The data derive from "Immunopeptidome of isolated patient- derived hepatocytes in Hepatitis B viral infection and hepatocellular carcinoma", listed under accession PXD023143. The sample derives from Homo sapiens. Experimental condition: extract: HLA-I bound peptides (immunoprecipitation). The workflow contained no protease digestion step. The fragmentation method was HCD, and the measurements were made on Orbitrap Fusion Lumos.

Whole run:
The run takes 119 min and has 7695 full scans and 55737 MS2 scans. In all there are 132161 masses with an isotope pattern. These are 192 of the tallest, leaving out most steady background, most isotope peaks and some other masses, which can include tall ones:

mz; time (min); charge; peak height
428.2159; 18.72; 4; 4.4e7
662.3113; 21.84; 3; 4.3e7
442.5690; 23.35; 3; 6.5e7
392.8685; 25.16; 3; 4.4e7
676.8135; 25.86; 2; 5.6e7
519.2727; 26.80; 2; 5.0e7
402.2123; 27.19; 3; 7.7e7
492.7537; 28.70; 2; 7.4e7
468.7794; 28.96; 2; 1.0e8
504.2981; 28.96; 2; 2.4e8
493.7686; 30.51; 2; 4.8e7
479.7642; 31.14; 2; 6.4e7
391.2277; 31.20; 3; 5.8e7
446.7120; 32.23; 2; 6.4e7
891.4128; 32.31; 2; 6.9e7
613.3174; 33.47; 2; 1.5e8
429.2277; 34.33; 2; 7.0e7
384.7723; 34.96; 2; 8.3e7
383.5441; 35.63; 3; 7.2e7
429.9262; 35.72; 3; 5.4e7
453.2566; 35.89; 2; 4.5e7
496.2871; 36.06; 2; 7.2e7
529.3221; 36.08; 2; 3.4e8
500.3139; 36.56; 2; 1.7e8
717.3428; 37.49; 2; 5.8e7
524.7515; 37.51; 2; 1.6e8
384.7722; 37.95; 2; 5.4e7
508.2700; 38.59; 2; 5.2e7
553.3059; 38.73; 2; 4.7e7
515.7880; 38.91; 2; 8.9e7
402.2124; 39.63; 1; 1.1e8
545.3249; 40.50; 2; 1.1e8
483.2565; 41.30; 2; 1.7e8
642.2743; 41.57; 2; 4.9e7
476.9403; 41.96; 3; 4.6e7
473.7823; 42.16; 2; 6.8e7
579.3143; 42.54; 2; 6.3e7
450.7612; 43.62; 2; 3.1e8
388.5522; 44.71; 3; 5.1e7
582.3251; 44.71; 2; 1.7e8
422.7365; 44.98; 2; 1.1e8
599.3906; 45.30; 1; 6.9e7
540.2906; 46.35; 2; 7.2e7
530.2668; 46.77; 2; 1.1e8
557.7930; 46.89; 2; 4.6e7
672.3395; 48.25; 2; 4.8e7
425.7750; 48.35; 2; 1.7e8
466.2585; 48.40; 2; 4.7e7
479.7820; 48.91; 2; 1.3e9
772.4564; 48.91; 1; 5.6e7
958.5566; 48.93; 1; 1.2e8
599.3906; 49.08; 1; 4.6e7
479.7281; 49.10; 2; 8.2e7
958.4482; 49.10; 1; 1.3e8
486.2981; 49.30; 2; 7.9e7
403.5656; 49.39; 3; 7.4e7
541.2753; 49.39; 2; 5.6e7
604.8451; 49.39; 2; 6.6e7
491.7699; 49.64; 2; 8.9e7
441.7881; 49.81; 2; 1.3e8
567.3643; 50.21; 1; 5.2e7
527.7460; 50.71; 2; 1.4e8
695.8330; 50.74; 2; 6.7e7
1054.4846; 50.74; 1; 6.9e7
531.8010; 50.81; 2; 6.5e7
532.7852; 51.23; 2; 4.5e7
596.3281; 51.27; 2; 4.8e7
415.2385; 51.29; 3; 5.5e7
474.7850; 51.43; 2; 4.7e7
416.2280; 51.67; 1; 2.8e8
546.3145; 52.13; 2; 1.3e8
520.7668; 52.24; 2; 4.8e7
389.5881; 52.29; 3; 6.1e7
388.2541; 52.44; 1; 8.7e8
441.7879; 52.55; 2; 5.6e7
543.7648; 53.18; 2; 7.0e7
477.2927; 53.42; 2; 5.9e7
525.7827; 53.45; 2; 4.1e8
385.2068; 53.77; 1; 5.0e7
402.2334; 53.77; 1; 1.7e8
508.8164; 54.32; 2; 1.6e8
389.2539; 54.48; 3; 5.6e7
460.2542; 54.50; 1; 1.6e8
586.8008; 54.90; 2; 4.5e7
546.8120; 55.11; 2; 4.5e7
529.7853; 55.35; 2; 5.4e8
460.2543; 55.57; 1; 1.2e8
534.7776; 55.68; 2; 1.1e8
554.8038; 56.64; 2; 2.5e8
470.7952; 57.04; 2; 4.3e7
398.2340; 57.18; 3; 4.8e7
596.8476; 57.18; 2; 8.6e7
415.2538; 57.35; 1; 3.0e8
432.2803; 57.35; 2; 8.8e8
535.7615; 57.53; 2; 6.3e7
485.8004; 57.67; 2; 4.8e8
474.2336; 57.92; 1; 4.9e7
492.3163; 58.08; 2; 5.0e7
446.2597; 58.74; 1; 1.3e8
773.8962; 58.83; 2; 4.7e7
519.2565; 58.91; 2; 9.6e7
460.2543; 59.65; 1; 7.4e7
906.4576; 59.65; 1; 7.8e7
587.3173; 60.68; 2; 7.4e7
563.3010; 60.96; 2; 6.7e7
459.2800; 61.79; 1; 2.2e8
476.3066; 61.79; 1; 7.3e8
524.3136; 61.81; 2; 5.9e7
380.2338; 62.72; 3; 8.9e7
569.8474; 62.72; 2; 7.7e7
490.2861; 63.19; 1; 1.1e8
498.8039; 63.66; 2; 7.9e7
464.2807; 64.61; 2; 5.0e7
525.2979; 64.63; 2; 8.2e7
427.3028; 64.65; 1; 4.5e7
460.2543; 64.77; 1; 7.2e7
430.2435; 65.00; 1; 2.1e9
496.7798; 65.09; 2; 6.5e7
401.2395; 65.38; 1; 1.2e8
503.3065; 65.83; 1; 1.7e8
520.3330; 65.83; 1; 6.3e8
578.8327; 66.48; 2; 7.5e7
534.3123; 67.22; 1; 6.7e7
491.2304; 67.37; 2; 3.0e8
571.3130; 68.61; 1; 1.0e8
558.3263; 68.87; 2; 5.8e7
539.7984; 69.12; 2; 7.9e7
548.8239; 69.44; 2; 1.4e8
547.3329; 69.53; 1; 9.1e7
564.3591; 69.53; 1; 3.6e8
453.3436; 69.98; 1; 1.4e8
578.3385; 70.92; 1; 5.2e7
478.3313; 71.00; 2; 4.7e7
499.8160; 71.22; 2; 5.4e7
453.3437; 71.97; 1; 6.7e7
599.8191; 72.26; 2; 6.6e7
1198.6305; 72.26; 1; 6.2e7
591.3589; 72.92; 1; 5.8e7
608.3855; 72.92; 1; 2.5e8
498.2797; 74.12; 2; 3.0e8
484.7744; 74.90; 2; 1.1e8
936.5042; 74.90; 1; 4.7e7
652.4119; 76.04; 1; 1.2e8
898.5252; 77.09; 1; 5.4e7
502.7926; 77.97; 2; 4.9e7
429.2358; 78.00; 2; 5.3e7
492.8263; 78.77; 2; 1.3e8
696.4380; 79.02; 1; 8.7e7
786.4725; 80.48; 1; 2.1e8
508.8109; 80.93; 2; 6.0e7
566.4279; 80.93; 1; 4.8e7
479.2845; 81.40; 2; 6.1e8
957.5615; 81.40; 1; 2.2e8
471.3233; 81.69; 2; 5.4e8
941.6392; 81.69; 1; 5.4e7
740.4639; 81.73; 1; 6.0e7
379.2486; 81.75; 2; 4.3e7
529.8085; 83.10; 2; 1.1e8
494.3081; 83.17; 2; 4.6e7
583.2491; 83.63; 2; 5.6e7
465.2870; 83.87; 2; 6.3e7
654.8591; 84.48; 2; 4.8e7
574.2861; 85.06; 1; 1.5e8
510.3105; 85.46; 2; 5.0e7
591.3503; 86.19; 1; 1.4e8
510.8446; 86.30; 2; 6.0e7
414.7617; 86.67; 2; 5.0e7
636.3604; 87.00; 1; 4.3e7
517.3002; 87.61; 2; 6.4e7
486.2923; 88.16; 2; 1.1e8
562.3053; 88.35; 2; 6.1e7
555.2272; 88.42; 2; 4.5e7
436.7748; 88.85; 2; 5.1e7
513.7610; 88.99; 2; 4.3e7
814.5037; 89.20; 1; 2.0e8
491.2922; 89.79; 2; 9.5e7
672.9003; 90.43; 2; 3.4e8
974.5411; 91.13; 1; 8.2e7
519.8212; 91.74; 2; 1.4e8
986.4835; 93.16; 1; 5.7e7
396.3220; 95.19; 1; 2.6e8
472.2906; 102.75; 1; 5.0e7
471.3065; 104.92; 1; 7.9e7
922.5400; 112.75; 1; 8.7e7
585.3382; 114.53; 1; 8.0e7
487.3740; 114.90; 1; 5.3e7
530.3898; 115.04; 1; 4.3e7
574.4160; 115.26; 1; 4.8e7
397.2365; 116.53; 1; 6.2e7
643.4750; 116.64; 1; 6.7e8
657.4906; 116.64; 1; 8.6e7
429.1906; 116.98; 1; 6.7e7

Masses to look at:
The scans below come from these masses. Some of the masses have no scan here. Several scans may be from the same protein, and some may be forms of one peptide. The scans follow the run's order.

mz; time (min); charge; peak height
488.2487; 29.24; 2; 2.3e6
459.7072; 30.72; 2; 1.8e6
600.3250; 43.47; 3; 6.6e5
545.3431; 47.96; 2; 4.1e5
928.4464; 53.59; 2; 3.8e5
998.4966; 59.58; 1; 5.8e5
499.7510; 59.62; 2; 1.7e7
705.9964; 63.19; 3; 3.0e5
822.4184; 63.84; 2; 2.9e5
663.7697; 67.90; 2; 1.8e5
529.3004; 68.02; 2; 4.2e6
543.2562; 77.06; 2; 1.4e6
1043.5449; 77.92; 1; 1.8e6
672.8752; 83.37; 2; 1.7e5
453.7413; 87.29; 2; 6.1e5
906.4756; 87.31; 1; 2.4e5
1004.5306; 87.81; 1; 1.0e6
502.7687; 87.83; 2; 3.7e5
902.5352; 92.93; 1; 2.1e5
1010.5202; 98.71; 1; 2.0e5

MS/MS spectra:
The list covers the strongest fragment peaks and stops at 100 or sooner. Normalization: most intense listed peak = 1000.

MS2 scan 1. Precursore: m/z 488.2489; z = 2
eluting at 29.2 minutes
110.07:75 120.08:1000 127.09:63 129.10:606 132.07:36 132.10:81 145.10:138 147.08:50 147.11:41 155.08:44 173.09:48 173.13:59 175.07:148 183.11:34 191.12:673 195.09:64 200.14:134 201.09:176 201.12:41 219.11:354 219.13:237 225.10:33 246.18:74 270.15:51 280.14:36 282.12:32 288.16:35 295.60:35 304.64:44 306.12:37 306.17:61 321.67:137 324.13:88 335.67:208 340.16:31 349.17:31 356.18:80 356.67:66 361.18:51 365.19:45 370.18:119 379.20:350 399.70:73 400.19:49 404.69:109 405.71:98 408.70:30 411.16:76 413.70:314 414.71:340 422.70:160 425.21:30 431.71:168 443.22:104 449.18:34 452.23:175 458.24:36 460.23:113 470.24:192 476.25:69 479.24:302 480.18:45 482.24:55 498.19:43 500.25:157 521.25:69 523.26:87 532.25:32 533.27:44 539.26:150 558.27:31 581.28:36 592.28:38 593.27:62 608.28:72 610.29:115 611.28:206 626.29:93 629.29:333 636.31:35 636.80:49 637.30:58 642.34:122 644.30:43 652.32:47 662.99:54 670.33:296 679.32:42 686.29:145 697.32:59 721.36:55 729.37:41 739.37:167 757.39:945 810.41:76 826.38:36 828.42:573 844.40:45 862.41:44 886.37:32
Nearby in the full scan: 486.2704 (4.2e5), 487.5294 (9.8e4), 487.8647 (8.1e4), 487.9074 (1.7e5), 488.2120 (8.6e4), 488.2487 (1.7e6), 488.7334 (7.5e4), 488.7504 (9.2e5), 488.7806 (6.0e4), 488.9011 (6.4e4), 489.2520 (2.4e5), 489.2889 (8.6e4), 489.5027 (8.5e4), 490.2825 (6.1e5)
Candidates, best first:
1. FAKEGHSSL [confident]
Explained peaks: y1 +L at 132.10, y2 +S at 219.13, y3 +S at 306.17, y4 +H at 443.22, y5 +G at 500.25, y6 +E at 629.29, y7 +K at 757.39, y7++ at 379.20, y8 +A at 828.42, y8++ at 414.71, b2 +FA at 219.11, b4 +KE at 476.25, b5 +G at 533.27, b6 +H at 670.33, b6++ at 335.67, b8 +SS at 844.40, b8++ at 422.70, y2-H2O at 201.12, y3-H2O at 288.16, y4-H2O at 425.21, y5-H2O at 482.24, y6-H2O at 611.28, y7-H2O at 739.37, y8-H2O at 810.41, y8-H2O++ at 405.71, b4-H2O at 458.24, b6-H2O at 652.32, b7-H2O++ at 370.18, b8-H2O at 826.38, b8-H2O++ at 413.70, a2 at 191.12, a6 at 642.34, parent-H2O++ at 479.24, int. SS-CO at 147.08, int. SS at 175.07, int. GH at 195.09, int. AK at 200.14, int. HS at 225.10, int. GHS at 282.12, int. EGH-H2O at 306.12, int. EGH at 324.13, int. EGHS at 411.16, int. KEGH at 452.23, immonium H at 110.07, immonium F at 120.08

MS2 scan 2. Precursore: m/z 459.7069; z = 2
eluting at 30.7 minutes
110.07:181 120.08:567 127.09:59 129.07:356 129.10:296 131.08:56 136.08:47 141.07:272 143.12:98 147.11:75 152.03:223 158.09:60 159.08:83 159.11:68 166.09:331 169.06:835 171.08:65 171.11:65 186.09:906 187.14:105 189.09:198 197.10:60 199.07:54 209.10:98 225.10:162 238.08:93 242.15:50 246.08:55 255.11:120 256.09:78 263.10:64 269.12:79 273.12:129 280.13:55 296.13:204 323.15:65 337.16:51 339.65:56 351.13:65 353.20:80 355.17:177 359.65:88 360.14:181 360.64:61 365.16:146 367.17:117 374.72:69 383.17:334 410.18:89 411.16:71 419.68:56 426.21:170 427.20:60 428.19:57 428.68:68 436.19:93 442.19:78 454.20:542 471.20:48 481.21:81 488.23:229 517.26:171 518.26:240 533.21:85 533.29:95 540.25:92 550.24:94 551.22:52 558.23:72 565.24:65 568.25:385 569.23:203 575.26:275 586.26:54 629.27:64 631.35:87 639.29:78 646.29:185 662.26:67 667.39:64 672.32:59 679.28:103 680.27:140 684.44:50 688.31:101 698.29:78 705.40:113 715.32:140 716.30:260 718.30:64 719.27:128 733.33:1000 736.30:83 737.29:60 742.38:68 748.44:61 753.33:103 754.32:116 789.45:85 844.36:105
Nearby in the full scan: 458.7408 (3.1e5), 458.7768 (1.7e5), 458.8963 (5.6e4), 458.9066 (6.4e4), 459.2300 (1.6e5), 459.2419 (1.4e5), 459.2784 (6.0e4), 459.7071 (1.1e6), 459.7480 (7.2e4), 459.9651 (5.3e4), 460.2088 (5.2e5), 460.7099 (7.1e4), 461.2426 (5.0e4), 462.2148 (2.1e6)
Candidates, best first:
1. GQSASHANF [confident]
Explained peaks: y1 +F at 166.09, y2 +N at 280.13, y4 +HA at 488.23, y5 +S at 575.26, y6 +A at 646.29, y7 +S at 733.33, b2 +GQ at 186.09, b3 +S at 273.12, b6 +ASH at 568.25, b7 +A at 639.29, b8 +N at 753.33, y2-NH3 at 263.10, y4-NH3 at 471.20, y5-NH3 at 558.23, y6-NH3 at 629.27, y7-H2O at 715.32, y7-NH3 at 716.30, y8-NH3 at 844.36, b2-NH3 at 169.06, b3-H2O at 255.11, b3-NH3 at 256.09, b6-H2O at 550.24, b6-NH3 at 551.22, b8-NH3 at 736.30, a2 at 158.09, a6 at 540.25, int. SA-CO at 131.08, int. SA-H2O at 141.07, int. SA at 159.08, int. SH-CO at 197.10, int. HA at 209.10, int. SH at 225.10, int. ASH at 296.13, int. HAN at 323.15, int. ASHA at 367.17, int. SASH at 383.17, int. SHAN at 410.18, immonium H at 110.07, immonium F at 120.08

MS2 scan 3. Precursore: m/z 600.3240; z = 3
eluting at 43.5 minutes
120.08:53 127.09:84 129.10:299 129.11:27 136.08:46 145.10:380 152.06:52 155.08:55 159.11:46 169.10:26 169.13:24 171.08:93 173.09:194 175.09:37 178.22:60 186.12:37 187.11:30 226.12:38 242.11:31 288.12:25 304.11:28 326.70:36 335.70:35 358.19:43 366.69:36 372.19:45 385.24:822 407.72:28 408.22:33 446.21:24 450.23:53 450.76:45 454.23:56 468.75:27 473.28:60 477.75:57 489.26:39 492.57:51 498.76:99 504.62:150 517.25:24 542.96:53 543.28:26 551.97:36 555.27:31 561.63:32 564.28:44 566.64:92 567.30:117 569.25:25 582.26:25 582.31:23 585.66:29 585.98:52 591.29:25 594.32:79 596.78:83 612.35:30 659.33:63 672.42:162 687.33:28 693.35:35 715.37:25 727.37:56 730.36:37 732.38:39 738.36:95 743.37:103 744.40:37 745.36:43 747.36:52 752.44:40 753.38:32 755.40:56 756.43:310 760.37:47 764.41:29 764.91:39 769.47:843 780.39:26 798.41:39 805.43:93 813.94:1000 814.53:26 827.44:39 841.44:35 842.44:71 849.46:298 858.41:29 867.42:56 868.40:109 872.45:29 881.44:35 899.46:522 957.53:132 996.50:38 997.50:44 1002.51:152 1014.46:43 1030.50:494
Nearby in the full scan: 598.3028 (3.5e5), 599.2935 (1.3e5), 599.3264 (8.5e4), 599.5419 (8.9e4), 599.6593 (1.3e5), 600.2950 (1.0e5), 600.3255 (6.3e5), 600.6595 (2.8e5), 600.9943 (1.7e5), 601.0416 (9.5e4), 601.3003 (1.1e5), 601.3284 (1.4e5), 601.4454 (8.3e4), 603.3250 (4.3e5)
Candidates, best first:
1. TADGERLVGMPAKRQAV [confident]
Explained peaks: y4 at 473.28, y6 +AK at 672.42, y7 +P at 769.47, y7++ at 385.24, y8++ +M at 450.76, y9 +G at 957.53, y14++ at 756.43, y14+++ at 504.62, y15++ +D at 813.94, y15+++ at 542.96, y16++ +A at 849.46, y16+++ at 566.64, b2 +TA at 173.09, b3 +D at 288.12, b7 at 743.37, b7++ at 372.19, b8 +V at 842.44, b9 +G at 899.46, b9++ at 450.23, b10 +M at 1030.50, b11++ +P at 564.28, b16++ at 841.44, y7-NH3 at 752.44, y15-NH3++ at 805.43, b2-H2O at 155.08, b11-H2O++ at 555.27, b12-NH3++ at 591.29, a2 at 145.10, a7 at 715.37, a10 at 1002.51, parent-H2O+++ at 594.32, int. PA at 169.10

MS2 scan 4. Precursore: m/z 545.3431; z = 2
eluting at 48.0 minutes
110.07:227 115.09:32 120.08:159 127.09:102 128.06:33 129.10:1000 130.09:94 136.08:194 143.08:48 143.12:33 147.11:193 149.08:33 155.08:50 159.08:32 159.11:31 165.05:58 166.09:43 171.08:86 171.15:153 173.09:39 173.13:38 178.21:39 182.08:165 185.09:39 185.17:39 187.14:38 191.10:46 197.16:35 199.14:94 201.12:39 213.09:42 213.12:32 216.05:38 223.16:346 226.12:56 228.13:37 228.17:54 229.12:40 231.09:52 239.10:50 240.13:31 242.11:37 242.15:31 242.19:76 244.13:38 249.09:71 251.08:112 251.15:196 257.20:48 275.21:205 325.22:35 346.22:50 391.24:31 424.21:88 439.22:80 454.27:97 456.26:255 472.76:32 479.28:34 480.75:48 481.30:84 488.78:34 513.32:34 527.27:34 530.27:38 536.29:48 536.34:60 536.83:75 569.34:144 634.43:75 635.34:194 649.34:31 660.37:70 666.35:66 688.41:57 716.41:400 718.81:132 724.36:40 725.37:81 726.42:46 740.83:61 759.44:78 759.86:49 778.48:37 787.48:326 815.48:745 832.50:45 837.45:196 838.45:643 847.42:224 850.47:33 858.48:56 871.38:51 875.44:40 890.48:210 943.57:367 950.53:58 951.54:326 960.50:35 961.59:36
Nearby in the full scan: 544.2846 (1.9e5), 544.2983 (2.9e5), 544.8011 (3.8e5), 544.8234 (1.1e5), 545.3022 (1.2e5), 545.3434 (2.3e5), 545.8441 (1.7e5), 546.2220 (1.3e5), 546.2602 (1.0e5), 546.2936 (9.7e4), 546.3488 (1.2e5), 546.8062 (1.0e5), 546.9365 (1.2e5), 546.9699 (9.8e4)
Candidates, best first:
1. RIADIFVKK [confident]
Explained peaks: y1 +K at 147.11, y2 +K at 275.21, y5 +IFV at 634.43, b4 at 456.26, b5 +I at 569.34, b6 +F at 716.41, b7 +V at 815.48, b8 +K at 943.57, y1-H2O at 129.10, y1-NH3 at 130.09, y2-H2O at 257.20, a6 at 688.41, a7 at 787.48, parent-H2O++ at 536.34, parent-NH3++ at 536.83, immonium F at 120.08
Likely also present: KLPDPVKEY [z=2] - y1 at 182.08, b2 at 242.19, y3 at 439.22, b4 at 454.27, y5 at 635.34, b7 at 778.48, y7 at 847.42, y8 at 960.50

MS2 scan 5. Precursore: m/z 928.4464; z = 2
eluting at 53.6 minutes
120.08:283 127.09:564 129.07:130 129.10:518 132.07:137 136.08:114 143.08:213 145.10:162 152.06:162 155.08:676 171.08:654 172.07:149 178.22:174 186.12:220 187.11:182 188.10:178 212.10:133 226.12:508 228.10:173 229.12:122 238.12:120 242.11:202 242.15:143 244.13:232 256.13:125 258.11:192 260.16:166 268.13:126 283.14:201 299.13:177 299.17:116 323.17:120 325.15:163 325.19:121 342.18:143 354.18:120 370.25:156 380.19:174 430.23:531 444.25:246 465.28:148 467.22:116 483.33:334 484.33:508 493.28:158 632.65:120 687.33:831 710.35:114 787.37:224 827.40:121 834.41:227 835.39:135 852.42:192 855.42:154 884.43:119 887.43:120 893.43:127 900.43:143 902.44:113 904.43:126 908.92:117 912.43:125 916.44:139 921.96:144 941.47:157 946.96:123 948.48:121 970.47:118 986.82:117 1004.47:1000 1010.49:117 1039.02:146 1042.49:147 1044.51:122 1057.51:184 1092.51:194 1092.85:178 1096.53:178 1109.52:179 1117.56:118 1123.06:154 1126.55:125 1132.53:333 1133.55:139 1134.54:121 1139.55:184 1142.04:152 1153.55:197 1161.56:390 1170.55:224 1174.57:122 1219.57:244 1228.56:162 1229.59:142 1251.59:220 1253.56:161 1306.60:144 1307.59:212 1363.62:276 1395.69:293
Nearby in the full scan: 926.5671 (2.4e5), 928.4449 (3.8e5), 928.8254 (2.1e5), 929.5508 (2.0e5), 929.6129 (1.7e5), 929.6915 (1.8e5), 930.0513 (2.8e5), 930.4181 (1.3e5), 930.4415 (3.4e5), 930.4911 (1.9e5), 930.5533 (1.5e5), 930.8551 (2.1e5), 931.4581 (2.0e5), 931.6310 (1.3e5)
Candidates, best first: not identified

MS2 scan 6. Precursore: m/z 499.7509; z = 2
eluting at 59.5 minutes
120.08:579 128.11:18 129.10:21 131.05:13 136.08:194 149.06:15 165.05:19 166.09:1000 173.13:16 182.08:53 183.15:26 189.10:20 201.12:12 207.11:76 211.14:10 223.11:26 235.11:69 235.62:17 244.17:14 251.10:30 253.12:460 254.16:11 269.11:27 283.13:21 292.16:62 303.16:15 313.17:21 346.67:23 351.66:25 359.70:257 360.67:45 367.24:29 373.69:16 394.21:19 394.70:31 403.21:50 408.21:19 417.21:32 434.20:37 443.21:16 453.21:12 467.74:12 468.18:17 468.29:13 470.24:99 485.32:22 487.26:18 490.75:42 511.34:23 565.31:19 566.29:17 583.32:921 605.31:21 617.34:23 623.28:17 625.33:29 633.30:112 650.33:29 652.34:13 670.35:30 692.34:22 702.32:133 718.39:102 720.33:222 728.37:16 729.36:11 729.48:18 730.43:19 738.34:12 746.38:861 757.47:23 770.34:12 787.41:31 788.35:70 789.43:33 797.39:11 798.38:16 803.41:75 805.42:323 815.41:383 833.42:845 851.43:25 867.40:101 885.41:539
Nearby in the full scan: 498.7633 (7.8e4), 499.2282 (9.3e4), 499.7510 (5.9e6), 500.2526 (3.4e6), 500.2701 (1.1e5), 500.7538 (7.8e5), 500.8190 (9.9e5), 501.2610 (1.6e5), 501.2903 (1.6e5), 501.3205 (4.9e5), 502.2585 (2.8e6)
Candidates, best first:
1. LPRTDYSF [confident]
Explained peaks: y1 +F at 166.09, y2 +S at 253.12, y7 at 885.41, y7++ at 443.21, b2 +LP at 211.14, b3 +R at 367.24, b4 +T at 468.29, b5 +D at 583.32, b5++ at 292.16, b6 +Y at 746.38, b6++ at 373.69, b7 +S at 833.42, b7++ at 417.21, y2-H2O at 235.11, y7-H2O at 867.40, y7-H2O++ at 434.20, b5-H2O at 565.31, b5-NH3 at 566.29, b6-H2O at 728.37, b6-NH3 at 729.36, b7-H2O at 815.41, b7-H2O++ at 408.21, a2 at 183.15, a6 at 718.39, a7 at 805.42, parent-H2O++ at 490.75, int. YS-CO at 223.11, int. YS at 251.10, int. PR at 254.16, int. PRTD at 470.24, int. PRTDY at 633.30, int. PRTDYS at 720.33, immonium F at 120.08, immonium Y at 136.08

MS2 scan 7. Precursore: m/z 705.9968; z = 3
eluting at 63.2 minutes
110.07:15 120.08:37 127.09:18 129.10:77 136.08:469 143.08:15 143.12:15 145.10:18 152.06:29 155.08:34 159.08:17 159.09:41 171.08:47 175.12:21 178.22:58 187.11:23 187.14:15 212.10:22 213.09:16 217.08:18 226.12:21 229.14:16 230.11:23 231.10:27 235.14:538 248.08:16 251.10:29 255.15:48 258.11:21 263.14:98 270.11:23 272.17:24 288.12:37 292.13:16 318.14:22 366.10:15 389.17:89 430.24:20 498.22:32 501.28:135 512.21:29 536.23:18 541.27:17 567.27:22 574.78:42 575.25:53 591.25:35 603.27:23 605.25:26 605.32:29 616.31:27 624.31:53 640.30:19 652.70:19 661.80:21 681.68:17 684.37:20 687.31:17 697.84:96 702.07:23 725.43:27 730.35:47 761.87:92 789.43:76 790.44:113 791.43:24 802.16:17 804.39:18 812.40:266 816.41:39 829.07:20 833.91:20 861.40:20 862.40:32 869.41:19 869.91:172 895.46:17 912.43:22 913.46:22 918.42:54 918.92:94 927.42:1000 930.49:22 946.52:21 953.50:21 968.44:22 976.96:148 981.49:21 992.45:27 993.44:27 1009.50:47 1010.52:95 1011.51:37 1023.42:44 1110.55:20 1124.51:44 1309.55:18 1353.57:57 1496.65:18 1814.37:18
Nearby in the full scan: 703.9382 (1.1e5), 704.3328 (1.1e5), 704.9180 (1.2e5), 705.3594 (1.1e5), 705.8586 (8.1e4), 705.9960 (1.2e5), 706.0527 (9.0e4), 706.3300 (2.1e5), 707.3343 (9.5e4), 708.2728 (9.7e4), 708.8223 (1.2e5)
Candidates, best first:
1. YVDDTQFVRFDNDAASPR [confident]
Explained peaks: y1 +R at 175.12, y2 +P at 272.17, y4 +AS at 430.24, y5 +A at 501.28, y6 +D at 616.31, y7 +N at 730.35, y9 +FD at 992.45, y10++ +R at 574.78, y11++ +V at 624.31, y12++ +F at 697.84, y13++ +Q at 761.87, y14++ +T at 812.40, y15++ +D at 869.91, y16++ +D at 927.42, y17++ +V at 976.96, b2 +YV at 263.14, b8 at 968.44, y2-NH3 at 255.15, y15-NH3++ at 861.40, y16-H2O++ at 918.42, y16-NH3++ at 918.92, a2 at 235.14, int. AA at 143.08, int. AS at 159.08, int. TQ-H2O at 212.10, int. DT at 217.08, int. TQ at 230.11, int. DAA at 258.11, immonium F at 120.08, immonium Y at 136.08

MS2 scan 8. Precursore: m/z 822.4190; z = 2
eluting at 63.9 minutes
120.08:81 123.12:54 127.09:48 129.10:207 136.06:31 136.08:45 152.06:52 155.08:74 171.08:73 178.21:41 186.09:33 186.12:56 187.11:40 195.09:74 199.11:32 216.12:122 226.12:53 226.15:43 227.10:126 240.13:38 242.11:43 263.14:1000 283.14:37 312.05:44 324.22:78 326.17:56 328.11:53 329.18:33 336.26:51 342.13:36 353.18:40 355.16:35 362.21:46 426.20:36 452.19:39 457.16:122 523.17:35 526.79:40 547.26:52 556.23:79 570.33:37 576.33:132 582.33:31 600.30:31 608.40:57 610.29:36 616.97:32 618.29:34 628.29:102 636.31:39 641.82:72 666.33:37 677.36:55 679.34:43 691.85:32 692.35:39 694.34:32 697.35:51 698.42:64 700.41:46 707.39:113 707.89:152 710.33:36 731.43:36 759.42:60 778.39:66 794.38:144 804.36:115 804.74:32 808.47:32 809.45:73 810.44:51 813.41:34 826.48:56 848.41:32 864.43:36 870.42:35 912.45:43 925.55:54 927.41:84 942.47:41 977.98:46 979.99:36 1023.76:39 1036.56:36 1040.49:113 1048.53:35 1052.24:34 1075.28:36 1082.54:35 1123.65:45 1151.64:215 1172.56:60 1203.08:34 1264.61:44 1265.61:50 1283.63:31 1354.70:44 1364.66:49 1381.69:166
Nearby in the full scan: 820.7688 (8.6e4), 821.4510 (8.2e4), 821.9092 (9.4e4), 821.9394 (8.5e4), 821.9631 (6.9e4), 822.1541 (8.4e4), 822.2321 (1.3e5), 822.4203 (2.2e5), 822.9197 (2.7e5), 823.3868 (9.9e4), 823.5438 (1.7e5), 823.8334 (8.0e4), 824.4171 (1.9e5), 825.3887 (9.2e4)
Candidates, best first:
1. DDPEVQKDIKNVPF [confident]
Explained peaks: y2 +PF at 263.14, y3 +V at 362.21, y12++ at 707.39, b3 +DDP at 328.11, b4 +E at 457.16, b5 +V at 556.23, b8 +QKD at 927.41, b9 +I at 1040.49, b11++ +KN at 641.82, b12 +V at 1381.69, b11-H2O at 1264.61, b12-NH3 at 1364.66, parent-H2O++ at 813.41, int. PEV at 326.17, int. DPE at 342.13, int. PEVQK at 582.33, int. PEVQKD at 697.35, immonium F at 120.08, y12++ M+1 at 707.89, b11-H2O M+1 at 1265.61

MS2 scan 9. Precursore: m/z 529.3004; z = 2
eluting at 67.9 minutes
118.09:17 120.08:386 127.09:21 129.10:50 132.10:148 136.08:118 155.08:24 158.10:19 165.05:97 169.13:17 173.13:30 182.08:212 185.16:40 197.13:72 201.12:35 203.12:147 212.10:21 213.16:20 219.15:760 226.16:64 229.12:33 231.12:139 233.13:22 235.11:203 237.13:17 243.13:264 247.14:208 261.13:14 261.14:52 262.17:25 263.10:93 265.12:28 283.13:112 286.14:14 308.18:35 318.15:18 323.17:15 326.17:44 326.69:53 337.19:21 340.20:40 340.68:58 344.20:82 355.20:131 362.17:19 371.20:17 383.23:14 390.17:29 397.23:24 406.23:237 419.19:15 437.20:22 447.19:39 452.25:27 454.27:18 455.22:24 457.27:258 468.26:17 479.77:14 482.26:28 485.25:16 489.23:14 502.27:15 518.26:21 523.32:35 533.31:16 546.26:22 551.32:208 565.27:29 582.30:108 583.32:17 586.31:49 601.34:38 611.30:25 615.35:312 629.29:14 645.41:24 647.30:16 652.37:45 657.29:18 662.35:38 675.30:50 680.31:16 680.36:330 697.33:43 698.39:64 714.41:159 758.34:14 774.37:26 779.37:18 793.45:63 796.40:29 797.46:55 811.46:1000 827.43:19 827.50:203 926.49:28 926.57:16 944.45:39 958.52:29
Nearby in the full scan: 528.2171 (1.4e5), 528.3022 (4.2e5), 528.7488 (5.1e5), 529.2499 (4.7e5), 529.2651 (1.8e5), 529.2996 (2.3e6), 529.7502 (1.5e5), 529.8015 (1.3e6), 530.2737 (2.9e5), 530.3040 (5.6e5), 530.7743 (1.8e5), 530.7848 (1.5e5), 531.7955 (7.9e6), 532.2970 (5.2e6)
Candidates, best first:
1. VFPKEPVEL [confident]
Explained peaks: y1 +L at 132.10, y2 +E at 261.14, y4 +PV at 457.27, y5 +E at 586.31, y7 +PK at 811.46, y7++ at 406.23, y8 +F at 958.52, y8++ at 479.77, b2 +VF at 247.14, b3 +P at 344.20, b5 +KE at 601.34, b6 +P at 698.39, b7 +V at 797.46, b8 +E at 926.49, y2-H2O at 243.13, y7-H2O at 793.45, y7-H2O++ at 397.23, a2 at 219.15, int. PV-CO at 169.13, int. PV at 197.13, int. VE-CO at 201.12, int. PK at 226.16, int. VE at 229.12, int. EPV at 326.17, int. PKE-H2O at 337.19, int. PKE at 355.20, int. PKEP at 452.25, int. KEPV at 454.27, int. FPKE at 502.27, int. PKEPV at 551.32, int. PKEPVE at 680.36, immonium F at 120.08
Likely also present: MVIVPTREL [z=2] - b2 at 231.12, y5 at 615.35, y6 at 714.41, y7 at 827.50, y8 at 926.57

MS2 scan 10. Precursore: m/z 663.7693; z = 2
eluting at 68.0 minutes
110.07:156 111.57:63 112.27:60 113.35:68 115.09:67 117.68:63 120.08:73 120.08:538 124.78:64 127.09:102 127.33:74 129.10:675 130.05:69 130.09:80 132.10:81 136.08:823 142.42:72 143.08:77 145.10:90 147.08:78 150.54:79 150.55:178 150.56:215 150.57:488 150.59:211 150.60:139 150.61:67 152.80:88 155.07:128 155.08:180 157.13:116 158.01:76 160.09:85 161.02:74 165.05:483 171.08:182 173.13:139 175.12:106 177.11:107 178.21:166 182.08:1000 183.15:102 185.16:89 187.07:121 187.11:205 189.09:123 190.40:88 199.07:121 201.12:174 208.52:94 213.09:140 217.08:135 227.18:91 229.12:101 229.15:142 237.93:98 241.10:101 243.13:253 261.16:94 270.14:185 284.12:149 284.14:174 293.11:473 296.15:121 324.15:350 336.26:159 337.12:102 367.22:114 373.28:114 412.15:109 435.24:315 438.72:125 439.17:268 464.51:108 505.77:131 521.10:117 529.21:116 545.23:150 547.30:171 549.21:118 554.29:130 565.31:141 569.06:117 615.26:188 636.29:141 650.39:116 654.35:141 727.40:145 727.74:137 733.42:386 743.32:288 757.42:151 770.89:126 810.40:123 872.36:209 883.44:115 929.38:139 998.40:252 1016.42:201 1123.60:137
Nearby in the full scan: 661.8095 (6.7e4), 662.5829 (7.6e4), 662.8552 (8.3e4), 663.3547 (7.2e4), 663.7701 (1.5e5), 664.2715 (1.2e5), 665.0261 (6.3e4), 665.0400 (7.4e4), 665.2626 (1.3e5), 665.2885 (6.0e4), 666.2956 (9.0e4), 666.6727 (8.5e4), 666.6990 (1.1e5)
Candidates, best first:
1. APWMEQEGSEY [confident]
Explained peaks: y1 +Y at 182.08, b5 at 615.26, b6 +Q at 743.32, b7 +E at 872.36, b8 +G at 929.38, b9 +S at 1016.42, y2-H2O at 293.11, b9-H2O at 998.40, immonium Y at 136.08

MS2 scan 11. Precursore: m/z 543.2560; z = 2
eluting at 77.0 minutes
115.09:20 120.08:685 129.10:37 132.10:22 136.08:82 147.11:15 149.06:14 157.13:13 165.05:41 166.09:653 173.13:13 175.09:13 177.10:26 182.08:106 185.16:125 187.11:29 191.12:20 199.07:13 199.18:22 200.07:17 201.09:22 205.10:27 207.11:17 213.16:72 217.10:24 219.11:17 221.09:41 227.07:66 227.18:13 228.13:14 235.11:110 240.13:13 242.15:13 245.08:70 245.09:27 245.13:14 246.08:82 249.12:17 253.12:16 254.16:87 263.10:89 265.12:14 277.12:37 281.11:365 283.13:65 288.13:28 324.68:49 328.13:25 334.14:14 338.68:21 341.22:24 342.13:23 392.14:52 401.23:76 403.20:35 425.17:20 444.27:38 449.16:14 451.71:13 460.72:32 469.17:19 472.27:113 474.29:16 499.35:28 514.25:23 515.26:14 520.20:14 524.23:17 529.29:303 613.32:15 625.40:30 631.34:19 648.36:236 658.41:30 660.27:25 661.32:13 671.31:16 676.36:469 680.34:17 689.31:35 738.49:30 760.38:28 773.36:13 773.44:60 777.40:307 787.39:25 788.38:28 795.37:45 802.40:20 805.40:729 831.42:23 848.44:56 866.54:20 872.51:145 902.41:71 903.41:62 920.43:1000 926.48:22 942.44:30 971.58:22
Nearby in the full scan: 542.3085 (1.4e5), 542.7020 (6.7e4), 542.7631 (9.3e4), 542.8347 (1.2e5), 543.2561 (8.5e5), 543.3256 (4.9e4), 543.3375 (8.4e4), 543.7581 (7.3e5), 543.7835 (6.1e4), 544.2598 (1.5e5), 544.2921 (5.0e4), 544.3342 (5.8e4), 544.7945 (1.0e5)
Candidates, best first:
1. RPFAGFEDF [confident]
Explained peaks: y1 +F at 166.09, y2 +D at 281.11, b2 +RP at 254.16, b3 +F at 401.23, b4 +A at 472.27, b5 +G at 529.29, b6 +F at 676.36, b6++ at 338.68, b7 +E at 805.40, b7++ at 403.20, b8 +D at 920.43, b8++ at 460.72, y2-H2O at 263.10, y3-H2O at 392.14, b7-H2O at 787.39, b7-NH3 at 788.38, b8-H2O at 902.41, b8-NH3 at 903.41, b8-H2O++ at 451.71, a4 at 444.27, a6 at 648.36, a7 at 777.40, int. GF-CO at 177.10, int. FA-CO at 191.12, int. GF at 205.10, int. FA at 219.11, int. ED-H2O at 227.07, int. ED at 245.08, int. PF at 245.13, int. FE-CO at 249.12, int. FE at 277.12, int. GFE at 334.14, int. GFED at 449.16, immonium F at 120.08

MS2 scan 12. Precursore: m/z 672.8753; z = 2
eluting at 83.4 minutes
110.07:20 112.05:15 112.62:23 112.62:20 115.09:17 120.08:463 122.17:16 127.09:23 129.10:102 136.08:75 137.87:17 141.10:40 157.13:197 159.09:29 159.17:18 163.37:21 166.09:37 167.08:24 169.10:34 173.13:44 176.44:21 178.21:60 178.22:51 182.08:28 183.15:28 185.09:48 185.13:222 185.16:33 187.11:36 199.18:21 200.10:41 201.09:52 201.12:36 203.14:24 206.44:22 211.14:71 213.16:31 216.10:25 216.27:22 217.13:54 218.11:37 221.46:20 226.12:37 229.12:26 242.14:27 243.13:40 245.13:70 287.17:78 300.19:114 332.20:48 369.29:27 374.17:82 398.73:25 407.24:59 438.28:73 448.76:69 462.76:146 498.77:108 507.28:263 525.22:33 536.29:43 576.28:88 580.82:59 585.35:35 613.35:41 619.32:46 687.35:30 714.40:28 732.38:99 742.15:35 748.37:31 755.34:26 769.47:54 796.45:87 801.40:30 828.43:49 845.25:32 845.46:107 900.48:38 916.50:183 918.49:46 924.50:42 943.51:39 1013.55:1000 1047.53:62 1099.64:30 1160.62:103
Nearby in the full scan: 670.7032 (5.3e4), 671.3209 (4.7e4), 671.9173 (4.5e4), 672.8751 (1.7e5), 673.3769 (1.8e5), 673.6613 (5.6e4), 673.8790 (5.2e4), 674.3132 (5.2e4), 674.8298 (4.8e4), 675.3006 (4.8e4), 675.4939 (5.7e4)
Candidates, best first:
1. ALFPALRPGGFQA [confident]
Explained peaks: y2 +QA at 218.11, y6 at 576.28, y7 +R at 732.38, y8 +L at 845.46, y9 +A at 916.50, y10 +P at 1013.55, y10++ at 507.28, y11 +F at 1160.62, y11++ at 580.82, b2 +AL at 185.13, b3 +F at 332.20, b7 at 769.47, y2-H2O at 200.10, y2-NH3 at 201.09, y8-NH3 at 828.43, y10-NH3++ at 498.77, a2 at 157.13, int. PA-CO at 141.10, int. PA at 169.10, int. FP-CO at 217.13, int. FP at 245.13, int. PALR at 438.28, immonium F at 120.08

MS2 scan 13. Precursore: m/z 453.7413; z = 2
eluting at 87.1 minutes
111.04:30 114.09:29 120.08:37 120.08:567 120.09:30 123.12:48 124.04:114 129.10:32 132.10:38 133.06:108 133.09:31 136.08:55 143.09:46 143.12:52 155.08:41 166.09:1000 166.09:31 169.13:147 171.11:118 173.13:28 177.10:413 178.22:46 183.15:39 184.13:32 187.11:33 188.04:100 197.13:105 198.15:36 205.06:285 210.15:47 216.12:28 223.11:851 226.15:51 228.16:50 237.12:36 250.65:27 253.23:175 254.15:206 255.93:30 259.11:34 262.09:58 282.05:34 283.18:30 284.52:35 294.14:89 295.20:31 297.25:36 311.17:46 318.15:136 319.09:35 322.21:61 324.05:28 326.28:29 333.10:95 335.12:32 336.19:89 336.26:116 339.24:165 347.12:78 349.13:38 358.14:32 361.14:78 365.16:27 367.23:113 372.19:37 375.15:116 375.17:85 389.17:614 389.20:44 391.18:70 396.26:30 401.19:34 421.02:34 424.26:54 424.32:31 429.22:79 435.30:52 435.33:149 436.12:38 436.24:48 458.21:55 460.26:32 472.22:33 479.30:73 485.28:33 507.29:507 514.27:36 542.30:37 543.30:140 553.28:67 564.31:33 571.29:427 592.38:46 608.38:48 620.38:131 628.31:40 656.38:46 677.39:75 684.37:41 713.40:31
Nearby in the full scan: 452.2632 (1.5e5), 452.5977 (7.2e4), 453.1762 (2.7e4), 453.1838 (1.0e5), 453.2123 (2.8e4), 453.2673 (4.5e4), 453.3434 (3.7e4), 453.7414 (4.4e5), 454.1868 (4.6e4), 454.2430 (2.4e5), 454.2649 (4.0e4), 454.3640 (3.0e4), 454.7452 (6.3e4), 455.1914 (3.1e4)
Candidates, best first:
1. GM[Oxidation]IGPVIGF [confident]
Explained peaks: y1 +F at 166.09, y2 +G at 223.11, y3 +I at 336.19, b2 +GM[Oxidation] at 205.06, b3 +I at 318.15, b4 +G at 375.17, b5 +P at 472.22, b6 +V at 571.29, b7 +I at 684.37, b3-CH4SO at 254.15, b4-CH4SO at 311.17, b6-CH4SO at 507.29, b6-H2O at 553.28, b7-CH4SO at 620.38, b8-CH4SO at 677.39, a6 at 543.30, a7 at 656.38, int. IGPV at 367.23, immonium F at 120.08

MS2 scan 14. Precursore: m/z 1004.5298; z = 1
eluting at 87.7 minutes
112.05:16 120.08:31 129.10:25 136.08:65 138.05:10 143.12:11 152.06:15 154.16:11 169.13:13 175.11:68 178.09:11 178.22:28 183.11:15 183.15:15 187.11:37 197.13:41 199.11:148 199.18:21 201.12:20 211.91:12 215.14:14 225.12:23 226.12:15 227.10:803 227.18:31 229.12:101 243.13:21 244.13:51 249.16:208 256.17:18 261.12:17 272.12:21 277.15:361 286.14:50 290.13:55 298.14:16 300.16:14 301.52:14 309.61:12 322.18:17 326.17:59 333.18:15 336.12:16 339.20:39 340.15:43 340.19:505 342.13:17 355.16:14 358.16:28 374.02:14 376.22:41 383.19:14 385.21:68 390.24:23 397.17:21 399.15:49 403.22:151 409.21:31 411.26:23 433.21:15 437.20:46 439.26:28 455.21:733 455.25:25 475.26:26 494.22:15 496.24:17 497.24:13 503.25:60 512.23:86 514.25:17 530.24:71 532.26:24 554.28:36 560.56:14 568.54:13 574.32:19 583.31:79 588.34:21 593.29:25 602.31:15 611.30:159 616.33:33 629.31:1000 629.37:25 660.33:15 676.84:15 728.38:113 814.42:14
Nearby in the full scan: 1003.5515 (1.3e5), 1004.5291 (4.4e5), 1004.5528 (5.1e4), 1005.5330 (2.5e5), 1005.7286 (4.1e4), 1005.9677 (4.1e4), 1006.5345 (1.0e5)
Candidates, best first:
1. YLVPELDGV [confident]
Explained peaks: y2 +GV at 175.11, y3 +D at 290.13, y4 +L at 403.22, y5 +E at 532.26, y6 +P at 629.31, y7 +V at 728.38, b2 +YL at 277.15, b3 +V at 376.22, b5 +PE at 602.31, y3-H2O at 272.12, y4-H2O at 385.21, y5-H2O at 514.25, y6-H2O at 611.30, a2 at 249.16, a5 at 574.32, int. LDG at 286.14, int. PEL-H2O at 322.18, int. VPE at 326.17, int. ELD-H2O at 340.15, int. PEL at 340.19, int. ELD at 358.16, int. LVPE at 439.26, int. PELD at 455.21, int. PELDG at 512.23, immonium Y at 136.08

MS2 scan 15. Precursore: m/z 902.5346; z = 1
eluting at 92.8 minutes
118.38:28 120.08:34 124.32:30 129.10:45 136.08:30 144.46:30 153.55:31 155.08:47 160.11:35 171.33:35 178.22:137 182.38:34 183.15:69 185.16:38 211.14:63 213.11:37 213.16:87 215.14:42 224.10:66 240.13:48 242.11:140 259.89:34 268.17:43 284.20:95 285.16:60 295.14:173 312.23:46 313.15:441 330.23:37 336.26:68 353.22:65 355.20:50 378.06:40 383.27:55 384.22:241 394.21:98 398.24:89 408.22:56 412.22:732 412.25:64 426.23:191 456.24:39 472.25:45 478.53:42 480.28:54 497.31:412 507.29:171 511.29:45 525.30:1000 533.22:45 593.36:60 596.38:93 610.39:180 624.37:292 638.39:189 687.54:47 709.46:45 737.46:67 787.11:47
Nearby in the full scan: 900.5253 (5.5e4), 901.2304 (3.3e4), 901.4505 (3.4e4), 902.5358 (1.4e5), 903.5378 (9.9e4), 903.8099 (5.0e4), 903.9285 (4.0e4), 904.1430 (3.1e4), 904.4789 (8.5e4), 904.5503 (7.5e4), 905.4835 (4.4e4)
Candidates, best first:
1. IPGSAVLVF [confident]
Explained peaks: b2 +IP at 211.14, b3 +G at 268.17, b4 +S at 355.20, b5 +A at 426.23, b6 +V at 525.30, b7 +L at 638.39, b8 +V at 737.46, b5-H2O at 408.22, b6-H2O at 507.29, a2 at 183.15, a5 at 398.24, a6 at 497.31, a7 at 610.39, a8 at 709.46, int. PGS-H2O at 224.10, int. PGS at 242.11, int. AVL at 284.20, int. VLV at 312.23, int. PGSA at 313.15, int. AVLV at 383.27, int. PGSAV at 412.22, immonium F at 120.08

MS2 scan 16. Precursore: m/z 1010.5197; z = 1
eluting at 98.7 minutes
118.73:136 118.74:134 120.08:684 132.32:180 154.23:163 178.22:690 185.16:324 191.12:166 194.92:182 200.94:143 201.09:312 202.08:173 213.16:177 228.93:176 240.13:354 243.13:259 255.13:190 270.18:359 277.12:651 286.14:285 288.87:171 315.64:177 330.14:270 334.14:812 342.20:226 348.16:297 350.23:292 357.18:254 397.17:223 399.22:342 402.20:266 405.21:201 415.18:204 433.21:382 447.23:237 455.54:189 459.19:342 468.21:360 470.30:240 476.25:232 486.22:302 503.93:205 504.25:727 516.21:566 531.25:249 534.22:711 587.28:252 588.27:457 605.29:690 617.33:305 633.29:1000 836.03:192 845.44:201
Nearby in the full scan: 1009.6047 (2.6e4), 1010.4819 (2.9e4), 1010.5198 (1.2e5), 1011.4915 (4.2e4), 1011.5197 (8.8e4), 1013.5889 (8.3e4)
Candidates, best first:
1. EAFEGVIVF [probable]
Explained peaks: b2 +EA at 201.09, b3 +F at 348.16, b5 +EG at 534.22, b6 +V at 633.29, b8 +IV at 845.44, b4-H2O at 459.19, b5-H2O at 516.21, a6 at 605.29, int. GVI at 270.18, int. EGV at 286.14, int. FEG at 334.14, int. EGVI at 399.22, int. FEGV at 433.21, immonium F at 120.08

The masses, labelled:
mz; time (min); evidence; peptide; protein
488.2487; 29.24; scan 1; FAKEGHSSL; SLCO1B3 (or a close relative)
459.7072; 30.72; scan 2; GQSASHANF; SLCO1B3
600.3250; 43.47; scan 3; TADGERLVGMPAKRQAV; HSPA9
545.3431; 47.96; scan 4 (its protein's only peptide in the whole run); RIADIFVKK; FGD6 (rests on one peptide)
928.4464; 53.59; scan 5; not assigned; -
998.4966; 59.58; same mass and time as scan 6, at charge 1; LPRTDYSF; HLA-DPA1
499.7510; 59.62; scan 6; LPRTDYSF; HLA-DPA1
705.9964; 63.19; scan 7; YVDDTQFVRFDNDAASPR; HLA-E
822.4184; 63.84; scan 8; DDPEVQKDIKNVPF; HSPA9
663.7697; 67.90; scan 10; APWMEQEGSEY; HLA-E
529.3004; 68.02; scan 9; VFPKEPVEL; HLA-DPA1
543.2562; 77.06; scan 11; RPFAGFEDF; SBNO2
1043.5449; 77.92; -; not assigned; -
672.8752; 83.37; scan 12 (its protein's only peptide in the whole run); ALFPALRPGGFQA; SQSTM1 (rests on one peptide)
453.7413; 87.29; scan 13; GM[Oxidation]IGPVIGF; SLCO1B3
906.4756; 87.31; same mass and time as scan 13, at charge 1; GM[Oxidation]IGPVIGF; SLCO1B3
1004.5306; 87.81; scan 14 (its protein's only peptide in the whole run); YLVPELDGV; VPS16 (rests on one peptide)
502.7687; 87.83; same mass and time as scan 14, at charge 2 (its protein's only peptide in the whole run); YLVPELDGV; VPS16 (rests on one peptide)
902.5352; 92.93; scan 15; IPGSAVLVF; FKBP9
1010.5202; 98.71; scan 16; EAFEGVIVF; SBNO2

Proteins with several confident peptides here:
- Scans 1, 2 and 13: 3 peptides of Solute carrier organic anion transporter family member 1B3 (SLCO1B3, Q9NPD5). These scans cover residues 199-207, 216-224 and 368-376 of its 702 residues. 1 of the peptides could also come from a close relative.
- Scans 3 and 8: 2 peptides of Stress-70 protein, mitochondrial (HSPA9, P38646). These scans cover residues 94-110 and 129-142 of its 679 residues.
- Scans 6 and 9: 2 peptides of HLA class II histocompatibility antigen, DP alpha 1 chain (HLA-DPA1, P20036). These scans cover residues 122-130 and 169-176 of its 260 residues.
- Scans 7 and 10: 2 peptides of HLA class I histocompatibility antigen, alpha chain E (HLA-E, P13747). These scans cover residues 48-65 and 70-80 of its 358 residues.
- Scans 11 and 16: 2 peptides of Protein strawberry notch homolog 2 (SBNO2, Q9Y2G9). These scans cover residues 153-161 and 378-386 of its 1366 residues.